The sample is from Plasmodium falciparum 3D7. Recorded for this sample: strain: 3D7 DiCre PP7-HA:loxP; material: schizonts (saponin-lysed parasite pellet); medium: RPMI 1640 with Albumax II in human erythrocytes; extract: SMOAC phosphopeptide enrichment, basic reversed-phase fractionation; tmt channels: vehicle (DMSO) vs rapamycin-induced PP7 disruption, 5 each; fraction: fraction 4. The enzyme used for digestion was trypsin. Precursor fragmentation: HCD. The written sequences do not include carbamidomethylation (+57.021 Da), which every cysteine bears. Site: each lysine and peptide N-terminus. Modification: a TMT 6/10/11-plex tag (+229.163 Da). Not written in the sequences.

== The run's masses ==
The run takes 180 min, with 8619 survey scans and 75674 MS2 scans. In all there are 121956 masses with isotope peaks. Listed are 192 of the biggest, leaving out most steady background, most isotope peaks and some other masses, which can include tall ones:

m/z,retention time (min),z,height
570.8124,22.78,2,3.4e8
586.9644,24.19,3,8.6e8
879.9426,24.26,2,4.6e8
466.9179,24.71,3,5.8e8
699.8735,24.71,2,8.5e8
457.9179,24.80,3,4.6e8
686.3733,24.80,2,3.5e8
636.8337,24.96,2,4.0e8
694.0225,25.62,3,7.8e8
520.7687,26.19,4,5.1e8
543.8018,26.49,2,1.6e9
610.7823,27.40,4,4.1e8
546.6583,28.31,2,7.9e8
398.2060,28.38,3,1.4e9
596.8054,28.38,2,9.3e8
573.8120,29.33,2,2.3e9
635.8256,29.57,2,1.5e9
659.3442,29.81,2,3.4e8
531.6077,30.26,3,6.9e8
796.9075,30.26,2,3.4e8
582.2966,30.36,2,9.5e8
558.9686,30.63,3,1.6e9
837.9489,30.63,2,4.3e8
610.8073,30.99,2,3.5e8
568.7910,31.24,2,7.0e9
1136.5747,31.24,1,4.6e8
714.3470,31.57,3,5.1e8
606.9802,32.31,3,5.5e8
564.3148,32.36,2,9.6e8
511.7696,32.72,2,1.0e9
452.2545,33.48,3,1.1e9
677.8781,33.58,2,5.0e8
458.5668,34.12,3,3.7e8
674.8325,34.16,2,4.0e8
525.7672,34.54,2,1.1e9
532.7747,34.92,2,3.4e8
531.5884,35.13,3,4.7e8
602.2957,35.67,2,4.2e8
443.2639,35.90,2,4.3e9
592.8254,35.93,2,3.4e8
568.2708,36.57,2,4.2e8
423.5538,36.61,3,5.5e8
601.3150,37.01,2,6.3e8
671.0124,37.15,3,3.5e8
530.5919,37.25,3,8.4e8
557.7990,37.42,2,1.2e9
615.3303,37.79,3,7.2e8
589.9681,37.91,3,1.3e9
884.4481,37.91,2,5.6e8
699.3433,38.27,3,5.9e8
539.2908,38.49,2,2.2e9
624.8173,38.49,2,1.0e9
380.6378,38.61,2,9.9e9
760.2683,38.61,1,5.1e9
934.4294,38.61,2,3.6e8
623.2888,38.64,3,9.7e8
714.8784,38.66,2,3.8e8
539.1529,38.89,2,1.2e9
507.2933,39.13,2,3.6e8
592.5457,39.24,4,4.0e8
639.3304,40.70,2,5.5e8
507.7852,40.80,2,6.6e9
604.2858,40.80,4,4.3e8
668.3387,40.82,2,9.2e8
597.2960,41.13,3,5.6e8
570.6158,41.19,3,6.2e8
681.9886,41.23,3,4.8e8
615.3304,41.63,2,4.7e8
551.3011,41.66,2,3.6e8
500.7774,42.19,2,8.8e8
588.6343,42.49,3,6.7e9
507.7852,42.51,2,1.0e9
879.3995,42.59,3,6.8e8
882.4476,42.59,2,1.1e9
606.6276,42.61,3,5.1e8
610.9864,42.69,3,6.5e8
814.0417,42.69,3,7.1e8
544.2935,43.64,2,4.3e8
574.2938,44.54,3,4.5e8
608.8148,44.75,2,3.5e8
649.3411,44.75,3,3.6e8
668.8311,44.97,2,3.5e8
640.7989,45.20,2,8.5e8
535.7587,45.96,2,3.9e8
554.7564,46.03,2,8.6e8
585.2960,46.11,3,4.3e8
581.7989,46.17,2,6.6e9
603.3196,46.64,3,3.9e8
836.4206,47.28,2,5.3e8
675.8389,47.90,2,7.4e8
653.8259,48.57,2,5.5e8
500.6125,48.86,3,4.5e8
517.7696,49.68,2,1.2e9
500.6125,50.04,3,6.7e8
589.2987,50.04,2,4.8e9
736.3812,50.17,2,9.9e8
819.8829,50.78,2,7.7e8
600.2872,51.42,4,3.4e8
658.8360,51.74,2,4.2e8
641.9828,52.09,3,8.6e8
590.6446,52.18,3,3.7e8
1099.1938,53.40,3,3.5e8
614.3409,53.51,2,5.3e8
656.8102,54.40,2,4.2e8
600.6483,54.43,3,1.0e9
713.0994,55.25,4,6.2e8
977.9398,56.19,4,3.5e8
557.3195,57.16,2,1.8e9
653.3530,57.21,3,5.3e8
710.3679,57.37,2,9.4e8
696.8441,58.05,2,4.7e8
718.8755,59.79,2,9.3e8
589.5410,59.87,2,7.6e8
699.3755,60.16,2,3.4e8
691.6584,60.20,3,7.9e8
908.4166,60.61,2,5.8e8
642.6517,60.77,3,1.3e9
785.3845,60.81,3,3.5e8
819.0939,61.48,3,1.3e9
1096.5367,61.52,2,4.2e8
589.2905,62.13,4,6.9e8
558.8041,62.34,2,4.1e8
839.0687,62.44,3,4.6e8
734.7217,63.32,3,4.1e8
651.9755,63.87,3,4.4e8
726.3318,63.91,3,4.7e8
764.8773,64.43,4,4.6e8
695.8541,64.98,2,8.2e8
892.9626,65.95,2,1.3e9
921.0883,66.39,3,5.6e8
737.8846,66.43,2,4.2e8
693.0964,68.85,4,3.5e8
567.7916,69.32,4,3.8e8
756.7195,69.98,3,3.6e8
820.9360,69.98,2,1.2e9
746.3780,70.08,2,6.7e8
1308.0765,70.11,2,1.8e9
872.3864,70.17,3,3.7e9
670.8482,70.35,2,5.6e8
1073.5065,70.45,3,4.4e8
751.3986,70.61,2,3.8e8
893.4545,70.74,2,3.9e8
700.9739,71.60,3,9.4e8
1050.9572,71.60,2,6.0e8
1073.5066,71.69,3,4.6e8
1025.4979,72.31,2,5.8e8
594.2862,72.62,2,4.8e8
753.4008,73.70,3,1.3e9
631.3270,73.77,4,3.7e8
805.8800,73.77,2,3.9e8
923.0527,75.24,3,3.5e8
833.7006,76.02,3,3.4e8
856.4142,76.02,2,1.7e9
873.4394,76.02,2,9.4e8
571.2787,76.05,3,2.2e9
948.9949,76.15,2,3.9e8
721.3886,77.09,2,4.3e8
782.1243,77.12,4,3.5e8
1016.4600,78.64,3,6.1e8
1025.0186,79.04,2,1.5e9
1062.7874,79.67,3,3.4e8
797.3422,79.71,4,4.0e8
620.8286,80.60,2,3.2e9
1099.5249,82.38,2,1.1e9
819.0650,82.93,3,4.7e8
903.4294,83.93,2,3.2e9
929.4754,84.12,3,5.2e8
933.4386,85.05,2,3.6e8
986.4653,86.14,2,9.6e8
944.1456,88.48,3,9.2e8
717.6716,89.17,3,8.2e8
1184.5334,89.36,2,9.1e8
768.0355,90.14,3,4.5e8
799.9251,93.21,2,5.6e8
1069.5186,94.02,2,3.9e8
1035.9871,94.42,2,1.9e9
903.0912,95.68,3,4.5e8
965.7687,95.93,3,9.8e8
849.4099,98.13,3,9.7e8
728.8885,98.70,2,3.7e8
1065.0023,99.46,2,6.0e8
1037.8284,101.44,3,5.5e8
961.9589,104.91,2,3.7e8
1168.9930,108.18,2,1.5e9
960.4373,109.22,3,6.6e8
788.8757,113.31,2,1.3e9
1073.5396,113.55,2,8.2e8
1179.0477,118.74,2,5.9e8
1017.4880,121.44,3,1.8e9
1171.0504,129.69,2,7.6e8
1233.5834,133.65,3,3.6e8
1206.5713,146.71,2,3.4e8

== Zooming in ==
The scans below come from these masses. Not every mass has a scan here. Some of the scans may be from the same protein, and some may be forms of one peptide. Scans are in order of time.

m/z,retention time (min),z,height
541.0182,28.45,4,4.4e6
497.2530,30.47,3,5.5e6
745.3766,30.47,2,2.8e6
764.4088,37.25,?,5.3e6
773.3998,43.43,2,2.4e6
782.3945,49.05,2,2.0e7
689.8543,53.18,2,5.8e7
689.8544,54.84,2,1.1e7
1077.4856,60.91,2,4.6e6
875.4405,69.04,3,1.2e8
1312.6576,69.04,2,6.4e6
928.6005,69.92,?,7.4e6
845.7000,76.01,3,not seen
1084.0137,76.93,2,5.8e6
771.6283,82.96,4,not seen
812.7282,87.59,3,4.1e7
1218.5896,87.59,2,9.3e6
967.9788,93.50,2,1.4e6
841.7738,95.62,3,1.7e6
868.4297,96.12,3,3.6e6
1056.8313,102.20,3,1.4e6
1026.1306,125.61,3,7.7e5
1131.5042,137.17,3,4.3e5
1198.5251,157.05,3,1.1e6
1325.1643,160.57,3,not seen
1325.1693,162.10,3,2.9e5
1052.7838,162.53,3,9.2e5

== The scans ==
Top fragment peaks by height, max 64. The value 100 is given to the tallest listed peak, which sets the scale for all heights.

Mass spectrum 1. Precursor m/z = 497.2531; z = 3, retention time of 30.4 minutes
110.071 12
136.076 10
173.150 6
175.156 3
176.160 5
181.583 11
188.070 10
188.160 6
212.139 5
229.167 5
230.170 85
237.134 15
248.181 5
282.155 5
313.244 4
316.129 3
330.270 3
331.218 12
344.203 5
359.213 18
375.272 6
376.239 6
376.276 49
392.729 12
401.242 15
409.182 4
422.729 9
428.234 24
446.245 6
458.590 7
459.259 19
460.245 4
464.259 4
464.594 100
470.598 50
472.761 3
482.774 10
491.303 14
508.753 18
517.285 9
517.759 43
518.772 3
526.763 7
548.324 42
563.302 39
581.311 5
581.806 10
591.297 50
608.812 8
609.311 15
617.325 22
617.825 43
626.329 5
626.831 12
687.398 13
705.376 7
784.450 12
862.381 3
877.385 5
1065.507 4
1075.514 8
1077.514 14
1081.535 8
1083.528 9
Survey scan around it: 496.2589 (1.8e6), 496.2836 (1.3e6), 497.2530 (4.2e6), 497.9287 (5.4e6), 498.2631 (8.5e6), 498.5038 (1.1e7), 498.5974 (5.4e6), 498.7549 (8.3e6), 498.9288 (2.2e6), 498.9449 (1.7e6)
ID: ES[Phospho]YPRGDK
Estimated confidence: confident, 99%
Protein: Uncharacterized protein (PF3D7_1320700, Q8IEA7)
Peak assignments: imm Y = 136.076, intact tag = 230.170, a1 = 331.218, y4-NH3²⁺ = 344.203, b1 = 359.213, y1 = 376.276, y5-NH3²⁺ = 392.729, y5²⁺ = 401.242, b5-H3PO4²⁺ = 422.729, b2-H3PO4 = 428.234, p-H3PO4³⁺ = 464.594, y6²⁺ = 482.774, y2 = 491.303, b7-H3PO4²⁺ = 508.753, y7-H3PO4²⁺ = 517.285, y3 = 548.324, b3-H3PO4 = 591.297, y4-NH3 = 687.398, y5-NH3 = 784.450

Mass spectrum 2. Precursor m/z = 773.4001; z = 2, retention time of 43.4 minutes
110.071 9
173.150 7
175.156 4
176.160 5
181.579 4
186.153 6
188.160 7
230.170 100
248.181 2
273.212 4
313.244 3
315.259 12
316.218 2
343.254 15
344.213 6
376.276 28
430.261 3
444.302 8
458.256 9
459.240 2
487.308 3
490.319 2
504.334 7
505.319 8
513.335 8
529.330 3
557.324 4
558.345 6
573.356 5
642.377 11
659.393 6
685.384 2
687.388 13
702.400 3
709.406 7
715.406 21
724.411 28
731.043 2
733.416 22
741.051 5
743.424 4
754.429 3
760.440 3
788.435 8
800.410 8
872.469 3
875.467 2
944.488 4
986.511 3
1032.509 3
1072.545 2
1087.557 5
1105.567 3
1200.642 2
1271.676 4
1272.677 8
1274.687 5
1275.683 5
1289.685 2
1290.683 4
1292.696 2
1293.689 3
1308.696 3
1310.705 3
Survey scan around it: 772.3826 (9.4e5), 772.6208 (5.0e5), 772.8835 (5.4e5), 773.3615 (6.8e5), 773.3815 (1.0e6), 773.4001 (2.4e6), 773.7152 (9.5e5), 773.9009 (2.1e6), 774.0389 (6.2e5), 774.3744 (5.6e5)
ID: LTNETSS[Phospho]QK
Estimated confidence: confident, 98%
Protein: Uncharacterized protein (PF3D7_1320700, Q8IEA7)
Peak assignments: intact tag = 230.170, a1 = 315.259, b1 = 343.254, y1 = 376.276, b2 = 444.302, y2-NH3 = 487.308, y2 = 504.334, b3 = 558.345, y3-H3PO4 = 573.356, a4 = 659.393, b4 = 687.388, p-H3PO4²⁺ = 724.411, a5 = 760.440, b5 = 788.435, b6 = 875.467, b7-H3PO4 = 944.488, b8-H3PO4 = 1072.545, y8-H3PO4 = 1105.567

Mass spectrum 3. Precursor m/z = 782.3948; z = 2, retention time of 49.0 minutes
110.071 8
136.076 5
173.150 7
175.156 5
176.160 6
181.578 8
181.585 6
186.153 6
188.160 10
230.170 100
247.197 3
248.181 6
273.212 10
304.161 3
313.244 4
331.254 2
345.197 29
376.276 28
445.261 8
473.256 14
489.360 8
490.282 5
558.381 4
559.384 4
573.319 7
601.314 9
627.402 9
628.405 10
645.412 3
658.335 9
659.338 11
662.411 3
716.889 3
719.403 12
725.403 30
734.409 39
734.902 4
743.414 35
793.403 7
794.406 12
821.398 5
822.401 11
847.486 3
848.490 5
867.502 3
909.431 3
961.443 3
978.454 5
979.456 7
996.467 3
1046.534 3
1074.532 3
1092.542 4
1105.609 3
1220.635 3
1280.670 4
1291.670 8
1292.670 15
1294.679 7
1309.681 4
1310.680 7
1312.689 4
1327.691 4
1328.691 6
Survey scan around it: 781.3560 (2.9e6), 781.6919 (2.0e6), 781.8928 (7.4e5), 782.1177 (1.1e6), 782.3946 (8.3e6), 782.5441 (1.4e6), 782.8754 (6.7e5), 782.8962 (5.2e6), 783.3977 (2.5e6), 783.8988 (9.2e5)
ID: DQQGYSS[Phospho]IK
Estimated confidence: likely, 65%
Next best: DQQGYS[Phospho]SIK, unlikely, 30%
Too few site-determining ions to place the modification firmly.
Protein: Uncharacterized protein (PF3D7_1320700, Q8IEA7)
Peak assignments under the best match: imm Y = 136.076, intact tag = 230.170, b1 = 345.197, y1 = 376.276, a2 = 445.261, b2 = 473.256, y2 = 489.360, y3-H3PO4 = 558.381, a3 = 573.319, b3 = 601.314, y4-H3PO4 = 645.412, b4 = 658.335, a5 = 793.403, b5 = 821.398

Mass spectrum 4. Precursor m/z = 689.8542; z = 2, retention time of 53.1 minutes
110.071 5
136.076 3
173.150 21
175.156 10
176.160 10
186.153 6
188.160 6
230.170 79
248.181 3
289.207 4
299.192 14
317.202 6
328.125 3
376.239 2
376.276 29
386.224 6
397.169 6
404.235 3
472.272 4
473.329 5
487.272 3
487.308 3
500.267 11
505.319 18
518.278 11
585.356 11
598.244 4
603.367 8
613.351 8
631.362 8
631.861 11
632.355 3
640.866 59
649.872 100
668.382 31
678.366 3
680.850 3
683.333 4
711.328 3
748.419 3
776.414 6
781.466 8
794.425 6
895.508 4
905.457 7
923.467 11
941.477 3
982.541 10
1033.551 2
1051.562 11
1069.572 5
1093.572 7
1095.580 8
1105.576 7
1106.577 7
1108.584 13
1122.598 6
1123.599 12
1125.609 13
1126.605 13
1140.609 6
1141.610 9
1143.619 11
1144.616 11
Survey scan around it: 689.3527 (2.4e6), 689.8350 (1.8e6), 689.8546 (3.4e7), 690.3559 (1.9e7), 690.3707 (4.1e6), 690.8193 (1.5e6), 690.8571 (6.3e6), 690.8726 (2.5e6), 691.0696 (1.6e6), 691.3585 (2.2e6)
ID: S[Phospho]SNIYEK
Estimated confidence: confident, 98%
Protein: Uncharacterized protein (PF3D7_1320700, Q8IEA7)
Peak assignments: imm Y = 136.076, intact tag = 230.170, y1 = 376.276, b2-H3PO4 = 386.224, b1 = 397.169, y2-H2O = 487.308, b3-H3PO4 = 500.267, y2 = 505.319, b3 = 598.244, b4-H3PO4 = 613.351, p-H3PO4²⁺ = 640.866, y3 = 668.382, p-H2O²⁺ = 680.850, a4 = 683.333, b4 = 711.328, b5-H3PO4 = 776.414, y4 = 781.466, y5 = 895.508, b6-H3PO4 = 905.457, y6 = 982.541

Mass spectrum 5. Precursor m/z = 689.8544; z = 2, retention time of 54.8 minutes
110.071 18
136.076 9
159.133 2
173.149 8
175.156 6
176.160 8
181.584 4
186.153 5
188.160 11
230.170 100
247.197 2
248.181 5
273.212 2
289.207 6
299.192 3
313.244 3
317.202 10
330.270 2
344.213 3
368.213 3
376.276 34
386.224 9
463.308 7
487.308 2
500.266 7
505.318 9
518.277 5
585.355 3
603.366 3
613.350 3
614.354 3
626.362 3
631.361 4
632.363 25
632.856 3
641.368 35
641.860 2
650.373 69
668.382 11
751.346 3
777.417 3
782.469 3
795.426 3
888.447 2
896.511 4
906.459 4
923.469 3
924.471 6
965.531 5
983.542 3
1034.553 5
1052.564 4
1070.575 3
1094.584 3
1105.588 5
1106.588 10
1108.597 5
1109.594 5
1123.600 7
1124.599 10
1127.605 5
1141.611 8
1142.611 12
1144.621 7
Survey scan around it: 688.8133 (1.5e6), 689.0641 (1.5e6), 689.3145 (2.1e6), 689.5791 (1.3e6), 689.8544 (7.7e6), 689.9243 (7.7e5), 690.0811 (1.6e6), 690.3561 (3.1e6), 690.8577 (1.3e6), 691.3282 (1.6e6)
ID: SSNIY[Phospho]EK
Estimated confidence: likely, 70%
Next best: SS[Phospho]NIYEK, unlikely, 25%
Too few site-determining ions to place the modification firmly.
Protein: Uncharacterized protein (PF3D7_1320700, Q8IEA7)
Peak assignments under the best match: imm Y = 136.076, intact tag = 230.170, a1 = 289.207, b1 = 317.202, y1 = 376.276, b2-H2O = 386.224, y2-H2O = 487.308, b3-H2O = 500.266, y2 = 505.318, b3 = 518.277, a4 = 603.366, b4-H2O = 613.350, b4 = 631.361

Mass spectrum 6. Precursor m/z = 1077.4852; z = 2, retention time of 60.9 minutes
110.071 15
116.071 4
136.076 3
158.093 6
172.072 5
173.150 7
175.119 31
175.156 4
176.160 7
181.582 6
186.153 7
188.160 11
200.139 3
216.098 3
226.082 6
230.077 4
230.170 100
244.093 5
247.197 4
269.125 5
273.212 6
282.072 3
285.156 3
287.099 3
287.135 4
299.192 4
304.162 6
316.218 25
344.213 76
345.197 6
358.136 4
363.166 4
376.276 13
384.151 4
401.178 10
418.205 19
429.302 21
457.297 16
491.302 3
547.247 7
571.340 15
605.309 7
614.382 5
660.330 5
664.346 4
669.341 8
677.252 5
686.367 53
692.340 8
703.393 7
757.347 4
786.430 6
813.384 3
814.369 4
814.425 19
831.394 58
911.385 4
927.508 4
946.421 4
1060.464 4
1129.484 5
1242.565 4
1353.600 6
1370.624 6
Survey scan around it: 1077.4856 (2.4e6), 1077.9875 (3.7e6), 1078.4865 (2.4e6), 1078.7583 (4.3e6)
ID: NINDQIS[Phospho]NDGNIENER
Estimated confidence: confident, 99%
Protein: Uncharacterized protein (PF3D7_1320700, Q8IEA7)
Peak assignments: y1-NH3 = 158.093, int GN = 172.072, y1 = 175.119, int DQ-CO = 216.098, int ND = 230.077, intact tag = 230.170, int DQ = 244.093, int GNI = 285.156, int NDG = 287.099, y2-NH3 = 287.135, y2 = 304.162, a1 = 316.218, b1 = 344.213, int NDQ = 358.136, y3-NH3 = 401.178, y3 = 418.205, a2 = 429.302, b2 = 457.297, y4 = 547.247, b3 = 571.340, y5 = 660.330, b4-NH3 = 669.341, b4 = 686.367, y6-NH3 = 757.347, a5 = 786.430, y7-H2O = 813.384, y7-NH3 = 814.369, b5 = 814.425, y7 = 831.394, b6 = 927.508, y8 = 946.421, y9 = 1060.464, y10-H3PO4 = 1129.484, y11-H3PO4 = 1242.565, y12-H3PO4 = 1370.624

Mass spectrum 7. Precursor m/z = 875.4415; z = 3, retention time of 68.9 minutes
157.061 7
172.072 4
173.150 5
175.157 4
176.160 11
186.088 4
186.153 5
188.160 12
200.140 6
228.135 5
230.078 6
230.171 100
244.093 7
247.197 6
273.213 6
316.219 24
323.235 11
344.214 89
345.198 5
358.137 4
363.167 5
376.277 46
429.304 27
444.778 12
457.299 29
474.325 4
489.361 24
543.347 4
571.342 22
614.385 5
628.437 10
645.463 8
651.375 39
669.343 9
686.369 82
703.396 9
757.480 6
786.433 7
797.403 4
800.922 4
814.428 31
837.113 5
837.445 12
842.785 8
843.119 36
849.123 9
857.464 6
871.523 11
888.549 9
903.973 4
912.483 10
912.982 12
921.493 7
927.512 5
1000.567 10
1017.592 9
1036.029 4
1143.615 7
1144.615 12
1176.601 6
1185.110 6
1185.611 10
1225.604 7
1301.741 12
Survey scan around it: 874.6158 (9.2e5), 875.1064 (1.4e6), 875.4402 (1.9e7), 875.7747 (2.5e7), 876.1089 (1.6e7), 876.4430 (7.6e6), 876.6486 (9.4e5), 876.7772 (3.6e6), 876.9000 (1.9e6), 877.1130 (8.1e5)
Compared with scan 6, this peptide measures about 470.35 Da heavier. Recurring here: that scan's b1, b2, b3, b4, b5 and b6. Moved by the same mass: scan 6's y1 to 645.463 (y3 here), y3 to 888.549 (y5 here), y4 to 1017.592 (y6 here), y7 to 1301.741 (y9 here).
ID: NINDQIS[Phospho]NDGNIENERIK
Estimated confidence: confident, 99%
Protein: Uncharacterized protein (PF3D7_1320700, Q8IEA7)
Peak assignments: int GN = 172.072, int IN-CO = 200.140, int IN = 228.135, int ND = 230.078, intact tag = 230.171, int DQ = 244.093, a1 = 316.219, y3²⁺ = 323.235, b1 = 344.214, int NDQ = 358.137, y1 = 376.277, a2 = 429.304, y5²⁺ = 444.778, b2 = 457.299, y2 = 489.361, a3 = 543.347, b3 = 571.342, y3-NH3 = 628.437, y3 = 645.463, y9²⁺ = 651.375, b4-NH3 = 669.343, b4 = 686.369, y4-NH3 = 757.480, a5 = 786.433, b5-NH3 = 797.403, b5 = 814.428, p-H3PO4³⁺ = 842.785, y5-NH3 = 871.523, y5 = 888.549, b6 = 927.512, y6-NH3 = 1000.567, y6 = 1017.592, b9-H3PO4 = 1225.604, y9 = 1301.741

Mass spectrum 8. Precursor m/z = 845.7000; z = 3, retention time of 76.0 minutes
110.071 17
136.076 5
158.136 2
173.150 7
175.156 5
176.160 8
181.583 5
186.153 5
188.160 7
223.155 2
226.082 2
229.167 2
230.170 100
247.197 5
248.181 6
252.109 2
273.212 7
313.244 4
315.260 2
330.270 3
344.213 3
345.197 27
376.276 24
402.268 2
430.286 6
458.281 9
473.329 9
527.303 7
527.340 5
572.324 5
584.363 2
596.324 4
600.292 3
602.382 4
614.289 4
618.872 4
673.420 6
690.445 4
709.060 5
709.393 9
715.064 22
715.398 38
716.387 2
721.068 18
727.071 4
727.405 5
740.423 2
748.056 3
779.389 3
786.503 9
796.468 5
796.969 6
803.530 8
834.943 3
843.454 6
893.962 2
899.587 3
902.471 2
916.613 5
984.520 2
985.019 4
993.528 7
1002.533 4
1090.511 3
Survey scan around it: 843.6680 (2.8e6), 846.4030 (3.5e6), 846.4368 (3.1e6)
ID: DLS[Phospho]S[Phospho]S[Phospho]NQS[Phospho]NHIIASRK
Estimated confidence: confident, 98%
Protein: Uncharacterized protein (PF3D7_1320700, Q8IEA7)
Peak assignments: imm H = 110.071, intact tag = 230.170, b1 = 345.197, y1 = 376.276, y5²⁺ = 402.268, a2 = 430.286, b2 = 458.281, b3-H3PO4 = 527.303, y7²⁺ = 527.340, y8²⁺ = 584.363, y3-NH3 = 602.382, y9-H3PO4²⁺ = 618.872, y4-NH3 = 673.420, y4 = 690.445, y5-NH3 = 786.503, y5 = 803.530, y6-NH3 = 899.587, y6 = 916.613

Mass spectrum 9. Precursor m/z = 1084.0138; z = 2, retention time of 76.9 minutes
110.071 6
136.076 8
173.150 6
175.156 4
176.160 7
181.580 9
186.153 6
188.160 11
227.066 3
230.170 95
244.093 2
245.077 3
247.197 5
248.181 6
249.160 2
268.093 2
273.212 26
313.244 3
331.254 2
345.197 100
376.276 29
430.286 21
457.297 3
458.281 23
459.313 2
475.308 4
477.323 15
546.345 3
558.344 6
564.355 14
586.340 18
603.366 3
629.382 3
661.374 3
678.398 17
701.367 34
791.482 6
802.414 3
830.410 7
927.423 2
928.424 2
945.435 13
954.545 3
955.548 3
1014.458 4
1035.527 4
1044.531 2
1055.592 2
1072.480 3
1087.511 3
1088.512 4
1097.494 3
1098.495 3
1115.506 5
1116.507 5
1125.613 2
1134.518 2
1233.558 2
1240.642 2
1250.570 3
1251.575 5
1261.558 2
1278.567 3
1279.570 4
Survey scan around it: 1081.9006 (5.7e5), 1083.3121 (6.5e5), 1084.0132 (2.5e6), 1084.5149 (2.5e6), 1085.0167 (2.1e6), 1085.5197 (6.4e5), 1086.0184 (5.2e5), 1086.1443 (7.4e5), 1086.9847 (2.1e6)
ID: DIQDEDS[Phospho]TYINSTK
Estimated confidence: probable, 95%
Protein: Uncharacterized protein (PF3D7_1320700, Q8IEA7)
Peak assignments: imm Y = 136.076, int DE-H2O = 227.066, intact tag = 230.170, int QD = 244.093, int DE = 245.077, b1 = 345.197, y1 = 376.276, a2 = 430.286, b2 = 458.281, y2-H2O = 459.313, y2 = 477.323, y3-H2O = 546.345, a3 = 558.344, y3 = 564.355, b3 = 586.340, y4-NH3 = 661.374, y4 = 678.398, b4 = 701.367, y5 = 791.482, a5 = 802.414, b5 = 830.410, b6-H2O = 927.423, b6-H2O M+1 = 928.424, b6 = 945.435, y6 = 954.545, y6 M+1 = 955.548, b7-H3PO4 = 1014.458, y7 = 1055.592, b8-H3PO4 = 1115.506, b8-H3PO4 M+1 = 1116.507, b9-H3PO4 = 1278.567

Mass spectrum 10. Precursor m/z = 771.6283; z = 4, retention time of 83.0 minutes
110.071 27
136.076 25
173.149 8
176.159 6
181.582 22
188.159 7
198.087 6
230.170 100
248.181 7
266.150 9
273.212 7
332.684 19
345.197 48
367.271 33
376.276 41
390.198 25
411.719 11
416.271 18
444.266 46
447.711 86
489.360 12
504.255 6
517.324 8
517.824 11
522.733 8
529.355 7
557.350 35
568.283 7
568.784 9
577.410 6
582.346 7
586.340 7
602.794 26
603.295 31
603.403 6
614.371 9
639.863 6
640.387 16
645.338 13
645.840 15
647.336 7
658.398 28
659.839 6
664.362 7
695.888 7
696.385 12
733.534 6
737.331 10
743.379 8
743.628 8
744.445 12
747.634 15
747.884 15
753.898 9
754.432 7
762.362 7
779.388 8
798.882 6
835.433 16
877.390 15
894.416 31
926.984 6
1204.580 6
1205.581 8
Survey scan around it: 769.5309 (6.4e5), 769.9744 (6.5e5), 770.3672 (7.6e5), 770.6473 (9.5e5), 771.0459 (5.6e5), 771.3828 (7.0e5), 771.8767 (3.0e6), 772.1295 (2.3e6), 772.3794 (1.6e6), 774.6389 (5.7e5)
ID: RYDDDIQS[Phospho]IYDNNEGQDKK
Estimated confidence: probable, 95%
Protein: Uncharacterized protein (PF3D7_1320700, Q8IEA7)
Peak assignments: imm Y = 136.076, intact tag = 230.170, b3²⁺ = 332.684, y2²⁺ = 367.271, y1 = 376.276, b4²⁺ = 390.198, y3-NH3²⁺ = 416.271, b5²⁺ = 447.711, b6²⁺ = 504.255, y5²⁺ = 517.324, b7²⁺ = 568.283, b7²⁺ M+1 = 568.784, b8-H3PO4²⁺ = 602.794, b8-H3PO4²⁺ M+1 = 603.295, b3-NH3 = 647.336, b3 = 664.362, y8²⁺ = 695.888, y2 = 733.534, b4-NH3 = 762.362, b4 = 779.388, b5-NH3 = 877.390, b5 = 894.416, b8-H3PO4 = 1204.580, b8-H3PO4 M+1 = 1205.581

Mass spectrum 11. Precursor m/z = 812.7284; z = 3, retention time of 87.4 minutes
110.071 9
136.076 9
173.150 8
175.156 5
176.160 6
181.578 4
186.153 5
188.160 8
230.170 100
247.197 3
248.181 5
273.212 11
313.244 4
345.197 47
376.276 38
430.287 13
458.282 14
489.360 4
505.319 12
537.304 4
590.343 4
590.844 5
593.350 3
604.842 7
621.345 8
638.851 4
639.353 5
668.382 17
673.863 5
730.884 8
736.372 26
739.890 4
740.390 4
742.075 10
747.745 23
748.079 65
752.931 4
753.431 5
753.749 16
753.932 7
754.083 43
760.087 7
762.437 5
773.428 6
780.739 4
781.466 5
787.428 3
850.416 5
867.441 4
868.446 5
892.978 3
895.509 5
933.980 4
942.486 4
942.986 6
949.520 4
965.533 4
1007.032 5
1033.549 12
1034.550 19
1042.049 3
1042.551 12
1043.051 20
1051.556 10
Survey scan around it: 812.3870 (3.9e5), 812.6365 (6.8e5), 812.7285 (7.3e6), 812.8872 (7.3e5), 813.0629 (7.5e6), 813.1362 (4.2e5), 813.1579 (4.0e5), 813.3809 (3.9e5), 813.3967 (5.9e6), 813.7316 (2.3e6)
Relative to scan 4, this peptide measures about 1057.47 Da heavier. The peaks in common include that scan's y1, y2, y3, y4 and y5.
ID: DIYDNKS[Phospho]S[Phospho]NIYEK
Estimated confidence: confident, 99%
Protein: Uncharacterized protein (PF3D7_1320700, Q8IEA7)
Peak assignments: imm Y = 136.076, intact tag = 230.170, b1 = 345.197, y1 = 376.276, a2 = 430.287, b2 = 458.282, y2 = 505.319, a3 = 593.350, b3 = 621.345, b7-H3PO4²⁺ = 638.851, b7-H3PO4²⁺ M+1 = 639.353, y3 = 668.382, b4 = 736.372, y4 = 781.466, b5 = 850.416, y5 = 895.509

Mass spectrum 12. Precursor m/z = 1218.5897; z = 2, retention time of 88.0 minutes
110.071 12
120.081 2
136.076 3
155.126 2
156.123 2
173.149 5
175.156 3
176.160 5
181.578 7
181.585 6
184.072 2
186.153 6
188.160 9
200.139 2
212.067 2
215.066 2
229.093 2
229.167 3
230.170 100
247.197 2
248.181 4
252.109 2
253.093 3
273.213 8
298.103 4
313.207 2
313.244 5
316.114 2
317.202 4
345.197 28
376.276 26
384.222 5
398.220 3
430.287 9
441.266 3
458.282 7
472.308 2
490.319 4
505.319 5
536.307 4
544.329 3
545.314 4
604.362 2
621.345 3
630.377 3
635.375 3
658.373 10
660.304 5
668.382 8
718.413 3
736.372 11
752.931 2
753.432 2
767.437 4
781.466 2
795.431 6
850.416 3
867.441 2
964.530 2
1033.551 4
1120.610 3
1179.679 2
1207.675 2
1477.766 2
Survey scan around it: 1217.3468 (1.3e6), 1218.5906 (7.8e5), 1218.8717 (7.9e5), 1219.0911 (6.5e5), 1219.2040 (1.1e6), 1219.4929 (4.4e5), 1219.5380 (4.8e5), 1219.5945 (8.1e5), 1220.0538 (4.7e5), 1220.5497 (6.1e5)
Same neutral mass as scan 11, in a different charge state. Recurring here: scan 11's b2, b3, b4, b5, y1, y2, y3 and y4.
ID: DIYDNKS[Phospho]S[Phospho]NIYEK
Estimated confidence: confident, 99%
Protein: Uncharacterized protein (PF3D7_1320700, Q8IEA7)
Peak assignments: imm Y = 136.076, intact tag = 230.170, a1 = 317.202, b1 = 345.197, y1 = 376.276, a2 = 430.287, b2 = 458.282, y2 = 505.319, b3 = 621.345, y3 = 668.382, b4 = 736.372, y4 = 781.466, b5 = 850.416, y6-H3PO4 = 964.530, a6 = 1179.679, b6 = 1207.675

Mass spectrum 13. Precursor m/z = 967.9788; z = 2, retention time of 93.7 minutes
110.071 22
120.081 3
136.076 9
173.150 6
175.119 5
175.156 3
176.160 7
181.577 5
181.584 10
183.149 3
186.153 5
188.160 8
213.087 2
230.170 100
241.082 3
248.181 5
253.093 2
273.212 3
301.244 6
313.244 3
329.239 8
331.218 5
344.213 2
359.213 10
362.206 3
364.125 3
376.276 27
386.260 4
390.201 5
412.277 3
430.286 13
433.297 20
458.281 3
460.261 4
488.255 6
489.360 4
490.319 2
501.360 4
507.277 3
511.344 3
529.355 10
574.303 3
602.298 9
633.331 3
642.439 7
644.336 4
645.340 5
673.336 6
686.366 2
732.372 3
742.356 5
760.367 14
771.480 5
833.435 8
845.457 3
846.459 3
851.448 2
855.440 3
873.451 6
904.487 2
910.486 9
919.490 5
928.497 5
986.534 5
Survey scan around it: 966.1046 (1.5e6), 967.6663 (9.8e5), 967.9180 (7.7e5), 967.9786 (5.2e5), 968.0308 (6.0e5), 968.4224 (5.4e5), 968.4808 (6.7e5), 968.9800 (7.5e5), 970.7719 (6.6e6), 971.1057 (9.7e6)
ID: EENASIIS[Phospho]SFDGK
Estimated confidence: possible, 50%
Next best: EENASIISS[Phospho]FDGK, possible, 50%
Too few site-determining ions to place the modification firmly.
Protein: Uncharacterized protein (PF3D7_1320700, Q8IEA7)
Peak assignments under the best match: imm F = 120.081, intact tag = 230.170, a1 = 331.218, b1 = 359.213, y1 = 376.276, y2 = 433.297, a2 = 460.261, b2 = 488.255, a3 = 574.303, b3 = 602.298, a4 = 645.340, b4 = 673.336, a5 = 732.372, b5-H2O = 742.356, b5 = 760.367, a6 = 845.457, a6 M+1 = 846.459, y6-H3PO4 = 851.448, b6-H2O = 855.440, b6 = 873.451, b7 = 986.534

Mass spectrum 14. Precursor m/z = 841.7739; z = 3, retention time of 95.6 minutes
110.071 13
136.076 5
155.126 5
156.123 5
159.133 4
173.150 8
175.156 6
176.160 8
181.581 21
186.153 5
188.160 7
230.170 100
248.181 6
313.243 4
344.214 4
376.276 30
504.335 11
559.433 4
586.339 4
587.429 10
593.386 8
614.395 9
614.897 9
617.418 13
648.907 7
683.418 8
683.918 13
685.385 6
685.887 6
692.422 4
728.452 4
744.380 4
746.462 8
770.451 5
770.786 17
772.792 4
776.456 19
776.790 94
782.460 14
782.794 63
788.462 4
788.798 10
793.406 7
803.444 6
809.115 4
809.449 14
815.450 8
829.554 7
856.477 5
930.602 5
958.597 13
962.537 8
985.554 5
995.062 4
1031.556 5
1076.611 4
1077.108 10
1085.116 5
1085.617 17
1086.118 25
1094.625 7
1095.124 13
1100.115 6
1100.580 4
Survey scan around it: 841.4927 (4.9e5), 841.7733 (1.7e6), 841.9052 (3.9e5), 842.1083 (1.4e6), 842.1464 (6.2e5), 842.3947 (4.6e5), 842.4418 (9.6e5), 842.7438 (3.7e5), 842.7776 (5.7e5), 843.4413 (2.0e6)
ID: KLEELRS[Phospho]S[Phospho]SEELQK
Estimated confidence: likely, 65%
Next best: KLEELRS[Phospho]SS[Phospho]EELQK, unlikely, 35%
Too few site-determining ions to place the modification firmly.
Protein: Uncharacterized protein (PF3D7_1320700, Q8IEA7)
Peak assignments under the best match: intact tag = 230.170, y1 = 376.276, y2 = 504.335, a1 = 559.433, b1 = 587.429, b6²⁺ = 614.395, b6²⁺ M+1 = 614.897, y3 = 617.418, b7-H3PO4²⁺ = 648.907, y4-H2O = 728.452, y4 = 746.462, p-H3PO4³⁺ = 809.115, b3 = 829.554, a4 = 930.602, b4 = 958.597, y6 = 962.537, y7-H3PO4 = 1031.556

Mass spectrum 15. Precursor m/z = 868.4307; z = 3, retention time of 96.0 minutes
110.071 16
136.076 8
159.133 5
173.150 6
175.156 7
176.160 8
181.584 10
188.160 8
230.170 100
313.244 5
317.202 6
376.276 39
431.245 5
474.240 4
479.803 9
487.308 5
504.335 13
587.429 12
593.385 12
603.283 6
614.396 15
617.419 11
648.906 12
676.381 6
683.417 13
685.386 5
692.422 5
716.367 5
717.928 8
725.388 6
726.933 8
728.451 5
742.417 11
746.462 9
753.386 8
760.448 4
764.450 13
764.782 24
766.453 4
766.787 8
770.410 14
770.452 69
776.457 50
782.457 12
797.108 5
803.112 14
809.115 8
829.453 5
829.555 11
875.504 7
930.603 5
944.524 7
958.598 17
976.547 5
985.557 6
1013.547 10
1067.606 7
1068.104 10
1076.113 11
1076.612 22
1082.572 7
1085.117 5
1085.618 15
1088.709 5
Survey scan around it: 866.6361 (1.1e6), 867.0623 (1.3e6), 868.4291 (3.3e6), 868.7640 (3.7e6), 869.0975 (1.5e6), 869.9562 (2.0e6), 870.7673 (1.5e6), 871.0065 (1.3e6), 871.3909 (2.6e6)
ID: KLEELRS[Phospho]S[Phospho]S[Phospho]EELQK
Estimated confidence: confident, 99%
Protein: Uncharacterized protein (PF3D7_1320700, Q8IEA7)
Peak assignments: intact tag = 230.170, y1 = 376.276, b4²⁺ = 479.803, y2-NH3 = 487.308, y2 = 504.335, b1 = 587.429, b6²⁺ = 614.396, y3 = 617.419, b7-H3PO4²⁺ = 648.906, y4-H2O = 728.451, y4 = 746.462, b3 = 829.555, y5 = 875.504, a4 = 930.603, y6-H3PO4 = 944.524, b4 = 958.598

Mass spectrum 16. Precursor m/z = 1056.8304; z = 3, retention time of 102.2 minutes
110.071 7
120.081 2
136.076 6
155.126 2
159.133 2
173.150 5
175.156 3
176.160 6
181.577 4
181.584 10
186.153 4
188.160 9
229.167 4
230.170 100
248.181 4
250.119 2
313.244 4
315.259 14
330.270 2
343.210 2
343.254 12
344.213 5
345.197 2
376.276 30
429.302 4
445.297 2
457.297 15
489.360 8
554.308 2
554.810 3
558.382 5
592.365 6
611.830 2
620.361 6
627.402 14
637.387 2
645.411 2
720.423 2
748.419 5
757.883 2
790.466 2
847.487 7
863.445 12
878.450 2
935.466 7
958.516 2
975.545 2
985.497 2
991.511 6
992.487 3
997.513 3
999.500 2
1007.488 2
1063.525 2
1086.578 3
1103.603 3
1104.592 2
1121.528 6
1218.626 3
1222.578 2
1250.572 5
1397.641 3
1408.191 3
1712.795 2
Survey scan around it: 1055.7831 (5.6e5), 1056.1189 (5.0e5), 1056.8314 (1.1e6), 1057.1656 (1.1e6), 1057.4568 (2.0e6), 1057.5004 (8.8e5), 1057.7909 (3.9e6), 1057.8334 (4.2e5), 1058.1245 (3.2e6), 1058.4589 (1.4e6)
ID: INYQDEEEFKDQQGY[Phospho]SS[Phospho]IK
Estimated confidence: likely, 65%
Next best: INYQDEEEFKDQQGY[Phospho]S[Phospho]SIK, unlikely, 20%; INYQDEEEFKDQQGYS[Phospho]S[Phospho]IK, unlikely, 10%
Too few site-determining ions to place the modification firmly.
Protein: Uncharacterized protein (PF3D7_1320700, Q8IEA7)
Peak assignments under the best match: imm F = 120.081, imm Y = 136.076, intact tag = 230.170, a1 = 315.259, b1 = 343.254, y1 = 376.276, a2 = 429.302, b2 = 457.297, y2 = 489.360, y3-H3PO4 = 558.382, a3 = 592.365, b3 = 620.361, y4-H3PO4 = 645.411, a4 = 720.423, b4 = 748.419, b5 = 863.445, b11²⁺ = 935.466, b6 = 992.487, b12²⁺ = 999.500, b13²⁺ = 1063.525, b7 = 1121.528, a8 = 1222.578, b8 = 1250.572, b9 = 1397.641

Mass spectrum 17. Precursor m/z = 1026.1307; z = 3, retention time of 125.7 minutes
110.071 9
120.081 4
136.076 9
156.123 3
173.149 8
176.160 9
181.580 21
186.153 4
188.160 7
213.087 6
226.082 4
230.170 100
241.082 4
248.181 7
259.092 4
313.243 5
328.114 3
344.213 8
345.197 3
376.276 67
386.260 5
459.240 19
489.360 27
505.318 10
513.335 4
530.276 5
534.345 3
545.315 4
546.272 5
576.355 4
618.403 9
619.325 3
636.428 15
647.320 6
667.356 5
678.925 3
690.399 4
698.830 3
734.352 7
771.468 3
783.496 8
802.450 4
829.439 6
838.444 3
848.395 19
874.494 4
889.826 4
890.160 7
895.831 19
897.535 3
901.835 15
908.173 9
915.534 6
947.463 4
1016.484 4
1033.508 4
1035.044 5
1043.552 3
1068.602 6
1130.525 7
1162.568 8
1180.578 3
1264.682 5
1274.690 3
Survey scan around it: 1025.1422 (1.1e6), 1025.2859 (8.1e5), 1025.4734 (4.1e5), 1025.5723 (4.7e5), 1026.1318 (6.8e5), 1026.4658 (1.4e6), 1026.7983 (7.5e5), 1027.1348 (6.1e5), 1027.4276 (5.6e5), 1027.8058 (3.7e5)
ID: NDSTSNVS[Phospho]NIS[Phospho]EENQGNNFFIK
Estimated confidence: confident, 99%
Protein: Uncharacterized protein (PF3D7_1320700, Q8IEA7)
Peak assignments: imm F = 120.081, intact tag = 230.170, b1 = 344.213, y1 = 376.276, b2 = 459.240, y2 = 489.360, b3 = 546.272, a4 = 619.325, y3 = 636.428, b4 = 647.320, b5 = 734.352, y4 = 783.496, b6 = 848.395, y5 = 897.535, b7 = 947.463, b8-H3PO4 = 1016.484, y7 = 1068.602, b9-H3PO4 = 1130.525

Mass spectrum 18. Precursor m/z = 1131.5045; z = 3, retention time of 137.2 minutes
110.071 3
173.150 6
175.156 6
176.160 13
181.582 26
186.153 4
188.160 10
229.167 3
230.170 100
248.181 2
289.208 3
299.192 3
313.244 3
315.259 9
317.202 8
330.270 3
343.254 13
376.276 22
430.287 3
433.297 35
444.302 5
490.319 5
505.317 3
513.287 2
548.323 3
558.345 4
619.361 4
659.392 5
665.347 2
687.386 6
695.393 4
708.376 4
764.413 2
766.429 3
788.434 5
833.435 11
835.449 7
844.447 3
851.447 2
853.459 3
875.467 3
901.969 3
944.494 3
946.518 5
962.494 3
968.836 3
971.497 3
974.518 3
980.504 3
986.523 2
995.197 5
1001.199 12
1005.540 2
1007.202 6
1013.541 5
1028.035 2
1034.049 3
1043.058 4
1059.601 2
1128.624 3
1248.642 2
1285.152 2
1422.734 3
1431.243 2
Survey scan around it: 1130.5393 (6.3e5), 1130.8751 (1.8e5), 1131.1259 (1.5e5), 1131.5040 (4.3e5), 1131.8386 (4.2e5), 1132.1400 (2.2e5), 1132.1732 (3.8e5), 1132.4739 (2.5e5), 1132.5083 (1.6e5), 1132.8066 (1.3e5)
ID: LTNETSS[Phospho]QKEENAS[Phospho]IIS[Phospho]S[Phospho]FDGK
Estimated confidence: unlikely, 30%
Protein: Uncharacterized protein (PF3D7_1320700, Q8IEA7), if the peptide is right
Peak assignments: intact tag = 230.170, a1 = 315.259, b1 = 343.254, y1 = 376.276, y2 = 433.297, b2 = 444.302, y3 = 548.323, b3 = 558.345, a4 = 659.392, b4 = 687.386, y4 = 695.393, y5-H3PO4 = 764.413, b5 = 788.434, b11-H3PO4²⁺ = 844.447, b6 = 875.467, b7-H3PO4 = 944.494

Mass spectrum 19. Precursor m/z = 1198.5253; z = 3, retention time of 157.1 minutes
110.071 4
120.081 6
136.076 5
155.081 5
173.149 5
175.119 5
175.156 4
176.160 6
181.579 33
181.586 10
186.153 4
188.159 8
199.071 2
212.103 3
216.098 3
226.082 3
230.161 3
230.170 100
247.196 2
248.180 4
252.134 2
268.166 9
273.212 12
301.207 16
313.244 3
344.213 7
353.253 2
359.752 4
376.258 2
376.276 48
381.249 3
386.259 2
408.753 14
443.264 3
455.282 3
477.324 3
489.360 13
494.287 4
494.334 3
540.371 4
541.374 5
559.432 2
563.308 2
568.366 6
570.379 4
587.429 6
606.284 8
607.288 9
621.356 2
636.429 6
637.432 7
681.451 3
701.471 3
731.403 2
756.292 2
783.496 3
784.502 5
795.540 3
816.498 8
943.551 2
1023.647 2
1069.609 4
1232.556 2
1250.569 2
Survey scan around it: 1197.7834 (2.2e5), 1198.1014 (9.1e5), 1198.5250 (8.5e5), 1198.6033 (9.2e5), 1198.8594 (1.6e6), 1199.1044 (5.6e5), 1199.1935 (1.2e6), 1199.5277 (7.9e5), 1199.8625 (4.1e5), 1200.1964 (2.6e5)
ID: KNDS[Phospho]TS[Phospho]NVS[Phospho]NIS[Phospho]EENQGNNFFIK
Estimated confidence: unlikely, 25%
Next best: KNDS[Phospho]T[Phospho]SNVS[Phospho]NIS[Phospho]EENQGNNFFIK, unlikely, 20%; KNDS[Phospho]T[Phospho]S[Phospho]NVS[Phospho]NISEENQGNNFFIK, unlikely, 20%; KNDS[Phospho]T[Phospho]S[Phospho]NVSNIS[Phospho]EENQGNNFFIK, unlikely, 15%
Too few site-determining ions to place the modification firmly.
Protein: Uncharacterized protein (PF3D7_1320700, Q8IEA7)
Peak assignments under the best match: imm F = 120.081, intact tag = 230.170, y1 = 376.276, b3²⁺ = 408.753, b4-H3PO4²⁺ = 443.264, y2 = 489.360, a1 = 559.432, b1 = 587.429, y3 = 636.429, b2 = 701.471, y4 = 783.496, b3 = 816.498

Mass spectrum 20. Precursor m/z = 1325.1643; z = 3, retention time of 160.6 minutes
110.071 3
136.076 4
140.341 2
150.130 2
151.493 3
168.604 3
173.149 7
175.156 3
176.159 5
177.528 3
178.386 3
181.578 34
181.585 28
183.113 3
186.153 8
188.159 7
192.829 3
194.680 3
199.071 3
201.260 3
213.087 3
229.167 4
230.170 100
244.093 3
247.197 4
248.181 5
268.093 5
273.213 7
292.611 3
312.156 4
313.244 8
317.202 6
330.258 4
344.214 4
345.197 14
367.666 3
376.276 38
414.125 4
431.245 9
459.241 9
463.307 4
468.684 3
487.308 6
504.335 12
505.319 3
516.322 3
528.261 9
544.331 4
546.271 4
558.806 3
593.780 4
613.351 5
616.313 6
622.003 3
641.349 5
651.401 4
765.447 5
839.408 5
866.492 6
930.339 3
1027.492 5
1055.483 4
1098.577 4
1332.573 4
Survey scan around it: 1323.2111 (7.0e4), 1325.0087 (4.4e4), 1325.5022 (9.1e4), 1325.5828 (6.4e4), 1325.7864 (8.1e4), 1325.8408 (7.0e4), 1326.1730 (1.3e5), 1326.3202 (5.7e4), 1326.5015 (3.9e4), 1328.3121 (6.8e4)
ID: DNSLS[Phospho]ES[Phospho]EINENSDDNIDDS[Phospho]DYS[Phospho]TNFQK
Estimated confidence: unlikely, 10%
Next best: DNS[Phospho]LS[Phospho]ES[Phospho]EINENSDDNIDDSDYS[Phospho]TNFQK, unlikely, 10%; DNS[Phospho]LS[Phospho]ESEINENSDDNIDDS[Phospho]DYS[Phospho]TNFQK, unlikely, 10%; DNSLS[Phospho]ES[Phospho]EINENS[Phospho]DDNIDDSDYS[Phospho]TNFQK, unlikely, 10%
Too few site-determining ions to place the modification firmly.
Protein: Uncharacterized protein (PF3D7_1320700, Q8IEA7), if the peptide is right
Peak assignments under the best match: imm Y = 136.076, intact tag = 230.170, a1 = 317.202, b1 = 345.197, y1 = 376.276, a2 = 431.245, b2 = 459.241, y2-NH3 = 487.308, y2 = 504.335, b3-H2O = 528.261, b3 = 546.271, b4-H2O = 641.349, y3 = 651.401, y4 = 765.447, y5 = 866.492, y7-H3PO4 = 1098.577

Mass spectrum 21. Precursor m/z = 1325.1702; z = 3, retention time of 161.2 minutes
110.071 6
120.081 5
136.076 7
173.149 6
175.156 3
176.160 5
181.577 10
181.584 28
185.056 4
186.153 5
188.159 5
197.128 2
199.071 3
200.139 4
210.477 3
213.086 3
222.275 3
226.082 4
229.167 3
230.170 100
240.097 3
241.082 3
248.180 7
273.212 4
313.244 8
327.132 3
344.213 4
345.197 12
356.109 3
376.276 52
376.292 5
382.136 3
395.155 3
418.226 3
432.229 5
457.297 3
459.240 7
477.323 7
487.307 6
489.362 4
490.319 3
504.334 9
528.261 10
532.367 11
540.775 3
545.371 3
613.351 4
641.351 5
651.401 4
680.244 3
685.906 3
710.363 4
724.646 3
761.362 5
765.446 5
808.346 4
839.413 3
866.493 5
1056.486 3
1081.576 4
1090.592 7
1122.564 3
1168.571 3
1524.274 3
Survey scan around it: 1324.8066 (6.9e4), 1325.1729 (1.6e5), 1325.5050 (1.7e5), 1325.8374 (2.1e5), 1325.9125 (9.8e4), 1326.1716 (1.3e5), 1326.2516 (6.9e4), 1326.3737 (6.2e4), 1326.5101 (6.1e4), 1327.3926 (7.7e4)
ID: DNS[Phospho]LS[Phospho]ESEINENSDDNIDDSDY[Phospho]S[Phospho]TNFQK
Estimated confidence: unlikely, 10%
Next best: DNS[Phospho]LS[Phospho]ES[Phospho]EINENSDDNIDDS[Phospho]DYSTNFQK, unlikely, 10%; DNS[Phospho]LS[Phospho]ESEINENSDDNIDDS[Phospho]DYS[Phospho]TNFQK, unlikely, 5%; DNS[Phospho]LS[Phospho]ES[Phospho]EINENSDDNIDDSDYS[Phospho]TNFQK, unlikely, 5%
Too few site-determining ions to place the modification firmly.
Protein: Uncharacterized protein (PF3D7_1320700, Q8IEA7), if the peptide is right
Peak assignments under the best match: imm F = 120.081, imm Y = 136.076, intact tag = 230.170, b1 = 345.197, y1 = 376.276, b2 = 459.240, y2-NH3 = 487.307, y2 = 504.334, b3-H3PO4 = 528.261, b4-H3PO4 = 641.351, y3 = 651.401, y4 = 765.446, b5-H3PO4 = 808.346, y5 = 866.493

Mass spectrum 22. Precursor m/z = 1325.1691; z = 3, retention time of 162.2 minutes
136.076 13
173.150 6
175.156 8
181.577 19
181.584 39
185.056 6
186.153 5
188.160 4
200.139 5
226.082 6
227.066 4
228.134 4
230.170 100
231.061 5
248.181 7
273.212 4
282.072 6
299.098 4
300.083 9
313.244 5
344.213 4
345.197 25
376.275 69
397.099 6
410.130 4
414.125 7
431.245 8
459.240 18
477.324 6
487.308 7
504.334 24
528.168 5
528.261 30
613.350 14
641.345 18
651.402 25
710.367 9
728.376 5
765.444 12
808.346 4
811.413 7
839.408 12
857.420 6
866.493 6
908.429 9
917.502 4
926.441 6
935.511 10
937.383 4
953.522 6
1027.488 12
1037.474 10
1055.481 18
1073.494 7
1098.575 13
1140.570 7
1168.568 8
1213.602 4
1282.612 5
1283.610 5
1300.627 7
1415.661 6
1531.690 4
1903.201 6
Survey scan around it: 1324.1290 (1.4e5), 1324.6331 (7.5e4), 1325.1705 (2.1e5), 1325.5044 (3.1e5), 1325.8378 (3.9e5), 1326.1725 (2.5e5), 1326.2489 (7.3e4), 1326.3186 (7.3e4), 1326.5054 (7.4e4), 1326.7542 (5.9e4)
ID: DNS[Phospho]LSES[Phospho]EINENS[Phospho]DDNIDDSDYS[Phospho]TNFQK
Estimated confidence: likely, 65%
Next best: DNS[Phospho]LSESEINENS[Phospho]DDNIDDS[Phospho]DYS[Phospho]TNFQK, unlikely, 25%; DNS[Phospho]LSES[Phospho]EINENS[Phospho]DDNIDDS[Phospho]DYSTNFQK, unlikely, 5%
Too few site-determining ions to place the modification firmly.
Protein: Uncharacterized protein (PF3D7_1320700, Q8IEA7)
Peak assignments under the best match: imm Y = 136.076, int IN-CO = 200.139, int IN = 228.134, intact tag = 230.170, int DD = 231.061, b1 = 345.197, y1 = 376.275, int S[Phospho]EI = 410.130, a2 = 431.245, b2 = 459.240, y2-NH3 = 487.308, y2 = 504.334, b3-H3PO4 = 528.261, b4-H3PO4 = 641.345, y3 = 651.402, b5-H3PO4 = 728.376, y4 = 765.444, b5-H2O = 808.346, b6-H3PO4 = 857.420, y5 = 866.493, y6-H3PO4 = 935.511, b6-H2O = 937.383, y7-H3PO4 = 1098.575, y8-H3PO4 = 1213.602, y9-H3PO4 = 1300.627, y10-H3PO4 = 1415.661

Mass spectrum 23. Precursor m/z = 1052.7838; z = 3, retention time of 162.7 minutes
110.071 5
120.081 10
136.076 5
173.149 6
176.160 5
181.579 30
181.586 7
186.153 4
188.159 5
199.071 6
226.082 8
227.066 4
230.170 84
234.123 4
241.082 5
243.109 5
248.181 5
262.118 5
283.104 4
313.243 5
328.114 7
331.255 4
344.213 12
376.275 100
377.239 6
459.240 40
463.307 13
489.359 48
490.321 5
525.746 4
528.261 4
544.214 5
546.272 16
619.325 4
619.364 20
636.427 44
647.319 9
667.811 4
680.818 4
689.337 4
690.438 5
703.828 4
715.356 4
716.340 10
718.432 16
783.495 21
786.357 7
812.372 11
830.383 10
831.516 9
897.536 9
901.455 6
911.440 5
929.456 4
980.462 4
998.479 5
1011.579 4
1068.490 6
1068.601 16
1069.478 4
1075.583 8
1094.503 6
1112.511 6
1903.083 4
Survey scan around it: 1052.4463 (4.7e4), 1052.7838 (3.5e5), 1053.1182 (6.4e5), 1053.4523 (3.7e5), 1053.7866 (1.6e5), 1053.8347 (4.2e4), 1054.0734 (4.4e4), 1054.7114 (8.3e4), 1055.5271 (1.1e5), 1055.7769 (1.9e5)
Against scan 17, the neutral mass is about 79.96 Da heavier. Shared peaks include scan 17's b3, b4, y1, y2, y3, y4, y5 and y7.
ID: NDSTS[Phospho]NVS[Phospho]NIS[Phospho]EENQGNNFFIK
Estimated confidence: probable, 95%
Protein: Uncharacterized protein (PF3D7_1320700, Q8IEA7)
Peak assignments: imm F = 120.081, intact tag = 230.170, int NF-CO = 234.123, int NQ = 243.109, int NF = 262.118, b1 = 344.213, y1 = 376.275, b2 = 459.240, y2 = 489.359, b3-H2O = 528.261, b3 = 546.272, a4 = 619.325, y3 = 636.427, b4 = 647.319, b5-H3PO4 = 716.340, y4 = 783.495, b6-H3PO4 = 830.383, y5 = 897.536, b7-H3PO4 = 929.456, y6 = 1011.579, y7 = 1068.601

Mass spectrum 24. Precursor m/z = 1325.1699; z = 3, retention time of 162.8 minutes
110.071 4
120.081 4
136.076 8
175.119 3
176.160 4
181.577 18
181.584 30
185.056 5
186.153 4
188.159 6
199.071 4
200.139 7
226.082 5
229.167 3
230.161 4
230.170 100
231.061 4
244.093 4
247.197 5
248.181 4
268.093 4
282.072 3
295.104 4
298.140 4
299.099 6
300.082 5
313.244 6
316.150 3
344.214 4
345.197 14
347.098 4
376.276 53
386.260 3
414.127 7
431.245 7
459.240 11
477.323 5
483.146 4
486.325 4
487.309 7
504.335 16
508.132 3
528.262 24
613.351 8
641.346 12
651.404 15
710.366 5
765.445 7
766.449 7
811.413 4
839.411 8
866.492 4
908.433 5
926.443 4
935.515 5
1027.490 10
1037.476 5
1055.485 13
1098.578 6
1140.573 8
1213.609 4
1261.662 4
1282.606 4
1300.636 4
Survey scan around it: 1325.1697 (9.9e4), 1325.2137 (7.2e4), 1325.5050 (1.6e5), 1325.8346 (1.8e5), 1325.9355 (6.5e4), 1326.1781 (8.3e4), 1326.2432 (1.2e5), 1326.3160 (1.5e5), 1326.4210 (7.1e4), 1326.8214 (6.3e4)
ID: DNS[Phospho]LS[Phospho]ES[Phospho]EINENSDDNIDDSDYS[Phospho]TNFQK
Estimated confidence: unlikely, 35%
Next best: DNS[Phospho]LS[Phospho]ESEINENS[Phospho]DDNIDDSDYS[Phospho]TNFQK, unlikely, 25%; DNS[Phospho]LSES[Phospho]EINENS[Phospho]DDNIDDSDYS[Phospho]TNFQK, unlikely, 15%; DNS[Phospho]LS[Phospho]ESEINENSDDNIDDS[Phospho]DYS[Phospho]TNFQK, unlikely, 5%
Too few site-determining ions to place the modification firmly.
Protein: Uncharacterized protein (PF3D7_1320700, Q8IEA7), if the peptide is right
Peak assignments under the best match: imm F = 120.081, imm Y = 136.076, intact tag = 230.170, b1 = 345.197, y1 = 376.276, a2 = 431.245, b2 = 459.240, y2-H2O = 486.325, y2-NH3 = 487.309, y2 = 504.335, b3-H3PO4 = 528.262, b4-H3PO4 = 641.346, y3 = 651.404, y4 = 765.445, y5 = 866.492, y6-H3PO4 = 935.515, y7-H3PO4 = 1098.578, y8-H3PO4 = 1213.609, y9-H3PO4 = 1300.636

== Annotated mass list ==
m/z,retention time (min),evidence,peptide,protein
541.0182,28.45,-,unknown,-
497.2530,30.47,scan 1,ES[Phospho]YPRGDK,Uncharacterized protein (Q8IEA7)
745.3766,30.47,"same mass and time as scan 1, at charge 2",ES[Phospho]YPRGDK,Uncharacterized protein (Q8IEA7)
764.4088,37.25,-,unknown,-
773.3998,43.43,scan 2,LTNETSS[Phospho]QK,Uncharacterized protein (Q8IEA7)
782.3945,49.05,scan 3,DQQGYSS[Phospho]IK (site uncertain),Uncharacterized protein (Q8IEA7)
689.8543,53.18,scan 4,S[Phospho]SNIYEK,Uncharacterized protein (Q8IEA7)
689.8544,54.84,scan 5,SSNIY[Phospho]EK (site uncertain),Uncharacterized protein (Q8IEA7)
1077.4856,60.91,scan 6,NINDQIS[Phospho]NDGNIENER,Uncharacterized protein (Q8IEA7)
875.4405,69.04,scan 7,NINDQIS[Phospho]NDGNIENERIK,Uncharacterized protein (Q8IEA7)
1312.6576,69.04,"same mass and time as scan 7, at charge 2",NINDQIS[Phospho]NDGNIENERIK,Uncharacterized protein (Q8IEA7)
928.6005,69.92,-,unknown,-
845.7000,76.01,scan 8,DLS[Phospho]S[Phospho]S[Phospho]NQS[Phospho]NHIIASRK,Uncharacterized protein (Q8IEA7)
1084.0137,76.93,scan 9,DIQDEDS[Phospho]TYINSTK,Uncharacterized protein (Q8IEA7)
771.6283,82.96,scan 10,RYDDDIQS[Phospho]IYDNNEGQDKK,Uncharacterized protein (Q8IEA7)
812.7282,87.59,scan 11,DIYDNKS[Phospho]S[Phospho]NIYEK,Uncharacterized protein (Q8IEA7)
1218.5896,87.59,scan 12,DIYDNKS[Phospho]S[Phospho]NIYEK,Uncharacterized protein (Q8IEA7)
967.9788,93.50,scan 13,EENASIIS[Phospho]SFDGK (site uncertain),Uncharacterized protein (Q8IEA7)
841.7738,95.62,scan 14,KLEELRS[Phospho]S[Phospho]SEELQK (site uncertain),Uncharacterized protein (Q8IEA7)
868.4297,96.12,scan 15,KLEELRS[Phospho]S[Phospho]S[Phospho]EELQK,Uncharacterized protein (Q8IEA7)
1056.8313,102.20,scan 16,INYQDEEEFKDQQGY[Phospho]SS[Phospho]IK (site uncertain),Uncharacterized protein (Q8IEA7)
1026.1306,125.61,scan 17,NDSTSNVS[Phospho]NIS[Phospho]EENQGNNFFIK,Uncharacterized protein (Q8IEA7)
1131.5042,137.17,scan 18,LTNETSS[Phospho]QKEENAS[Phospho]IIS[Phospho]S[Phospho]FDGK (only a guess),"Uncharacterized protein (Q8IEA7), if the peptide is right"
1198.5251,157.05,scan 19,KNDS[Phospho]TS[Phospho]NVS[Phospho]NIS[Phospho]EENQGNNFFIK (site uncertain),Uncharacterized protein (Q8IEA7)
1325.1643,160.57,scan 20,DNSLS[Phospho]ES[Phospho]EINENSDDNIDDS[Phospho]DYS[Phospho]TNFQK (only a guess),"Uncharacterized protein (Q8IEA7), if the peptide is right"
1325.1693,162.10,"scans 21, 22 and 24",DNS[Phospho]LSES[Phospho]EINENS[Phospho]DDNIDDSDYS[Phospho]TNFQK (site uncertain),Uncharacterized protein (Q8IEA7)
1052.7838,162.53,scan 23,NDSTS[Phospho]NVS[Phospho]NIS[Phospho]EENQGNNFFIK,Uncharacterized protein (Q8IEA7)

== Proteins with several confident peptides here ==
- Scans 1, 2, 3, 4, 5, 6, 7, 8, 9, 10, 11, 12, 13, 14, 15, 16, 17, 19, 22 and 23: 16 peptides of Uncharacterized protein (PF3D7_1320700, Q8IEA7). These scans cover residues 27-40, 238-251, 274-292, 449-476, 523-530, 705-723, 866-883, 912-924, 934-971 and 1062-1083 of its 1442 residues. Scans 18, 20, 21 and 24 may belong here too.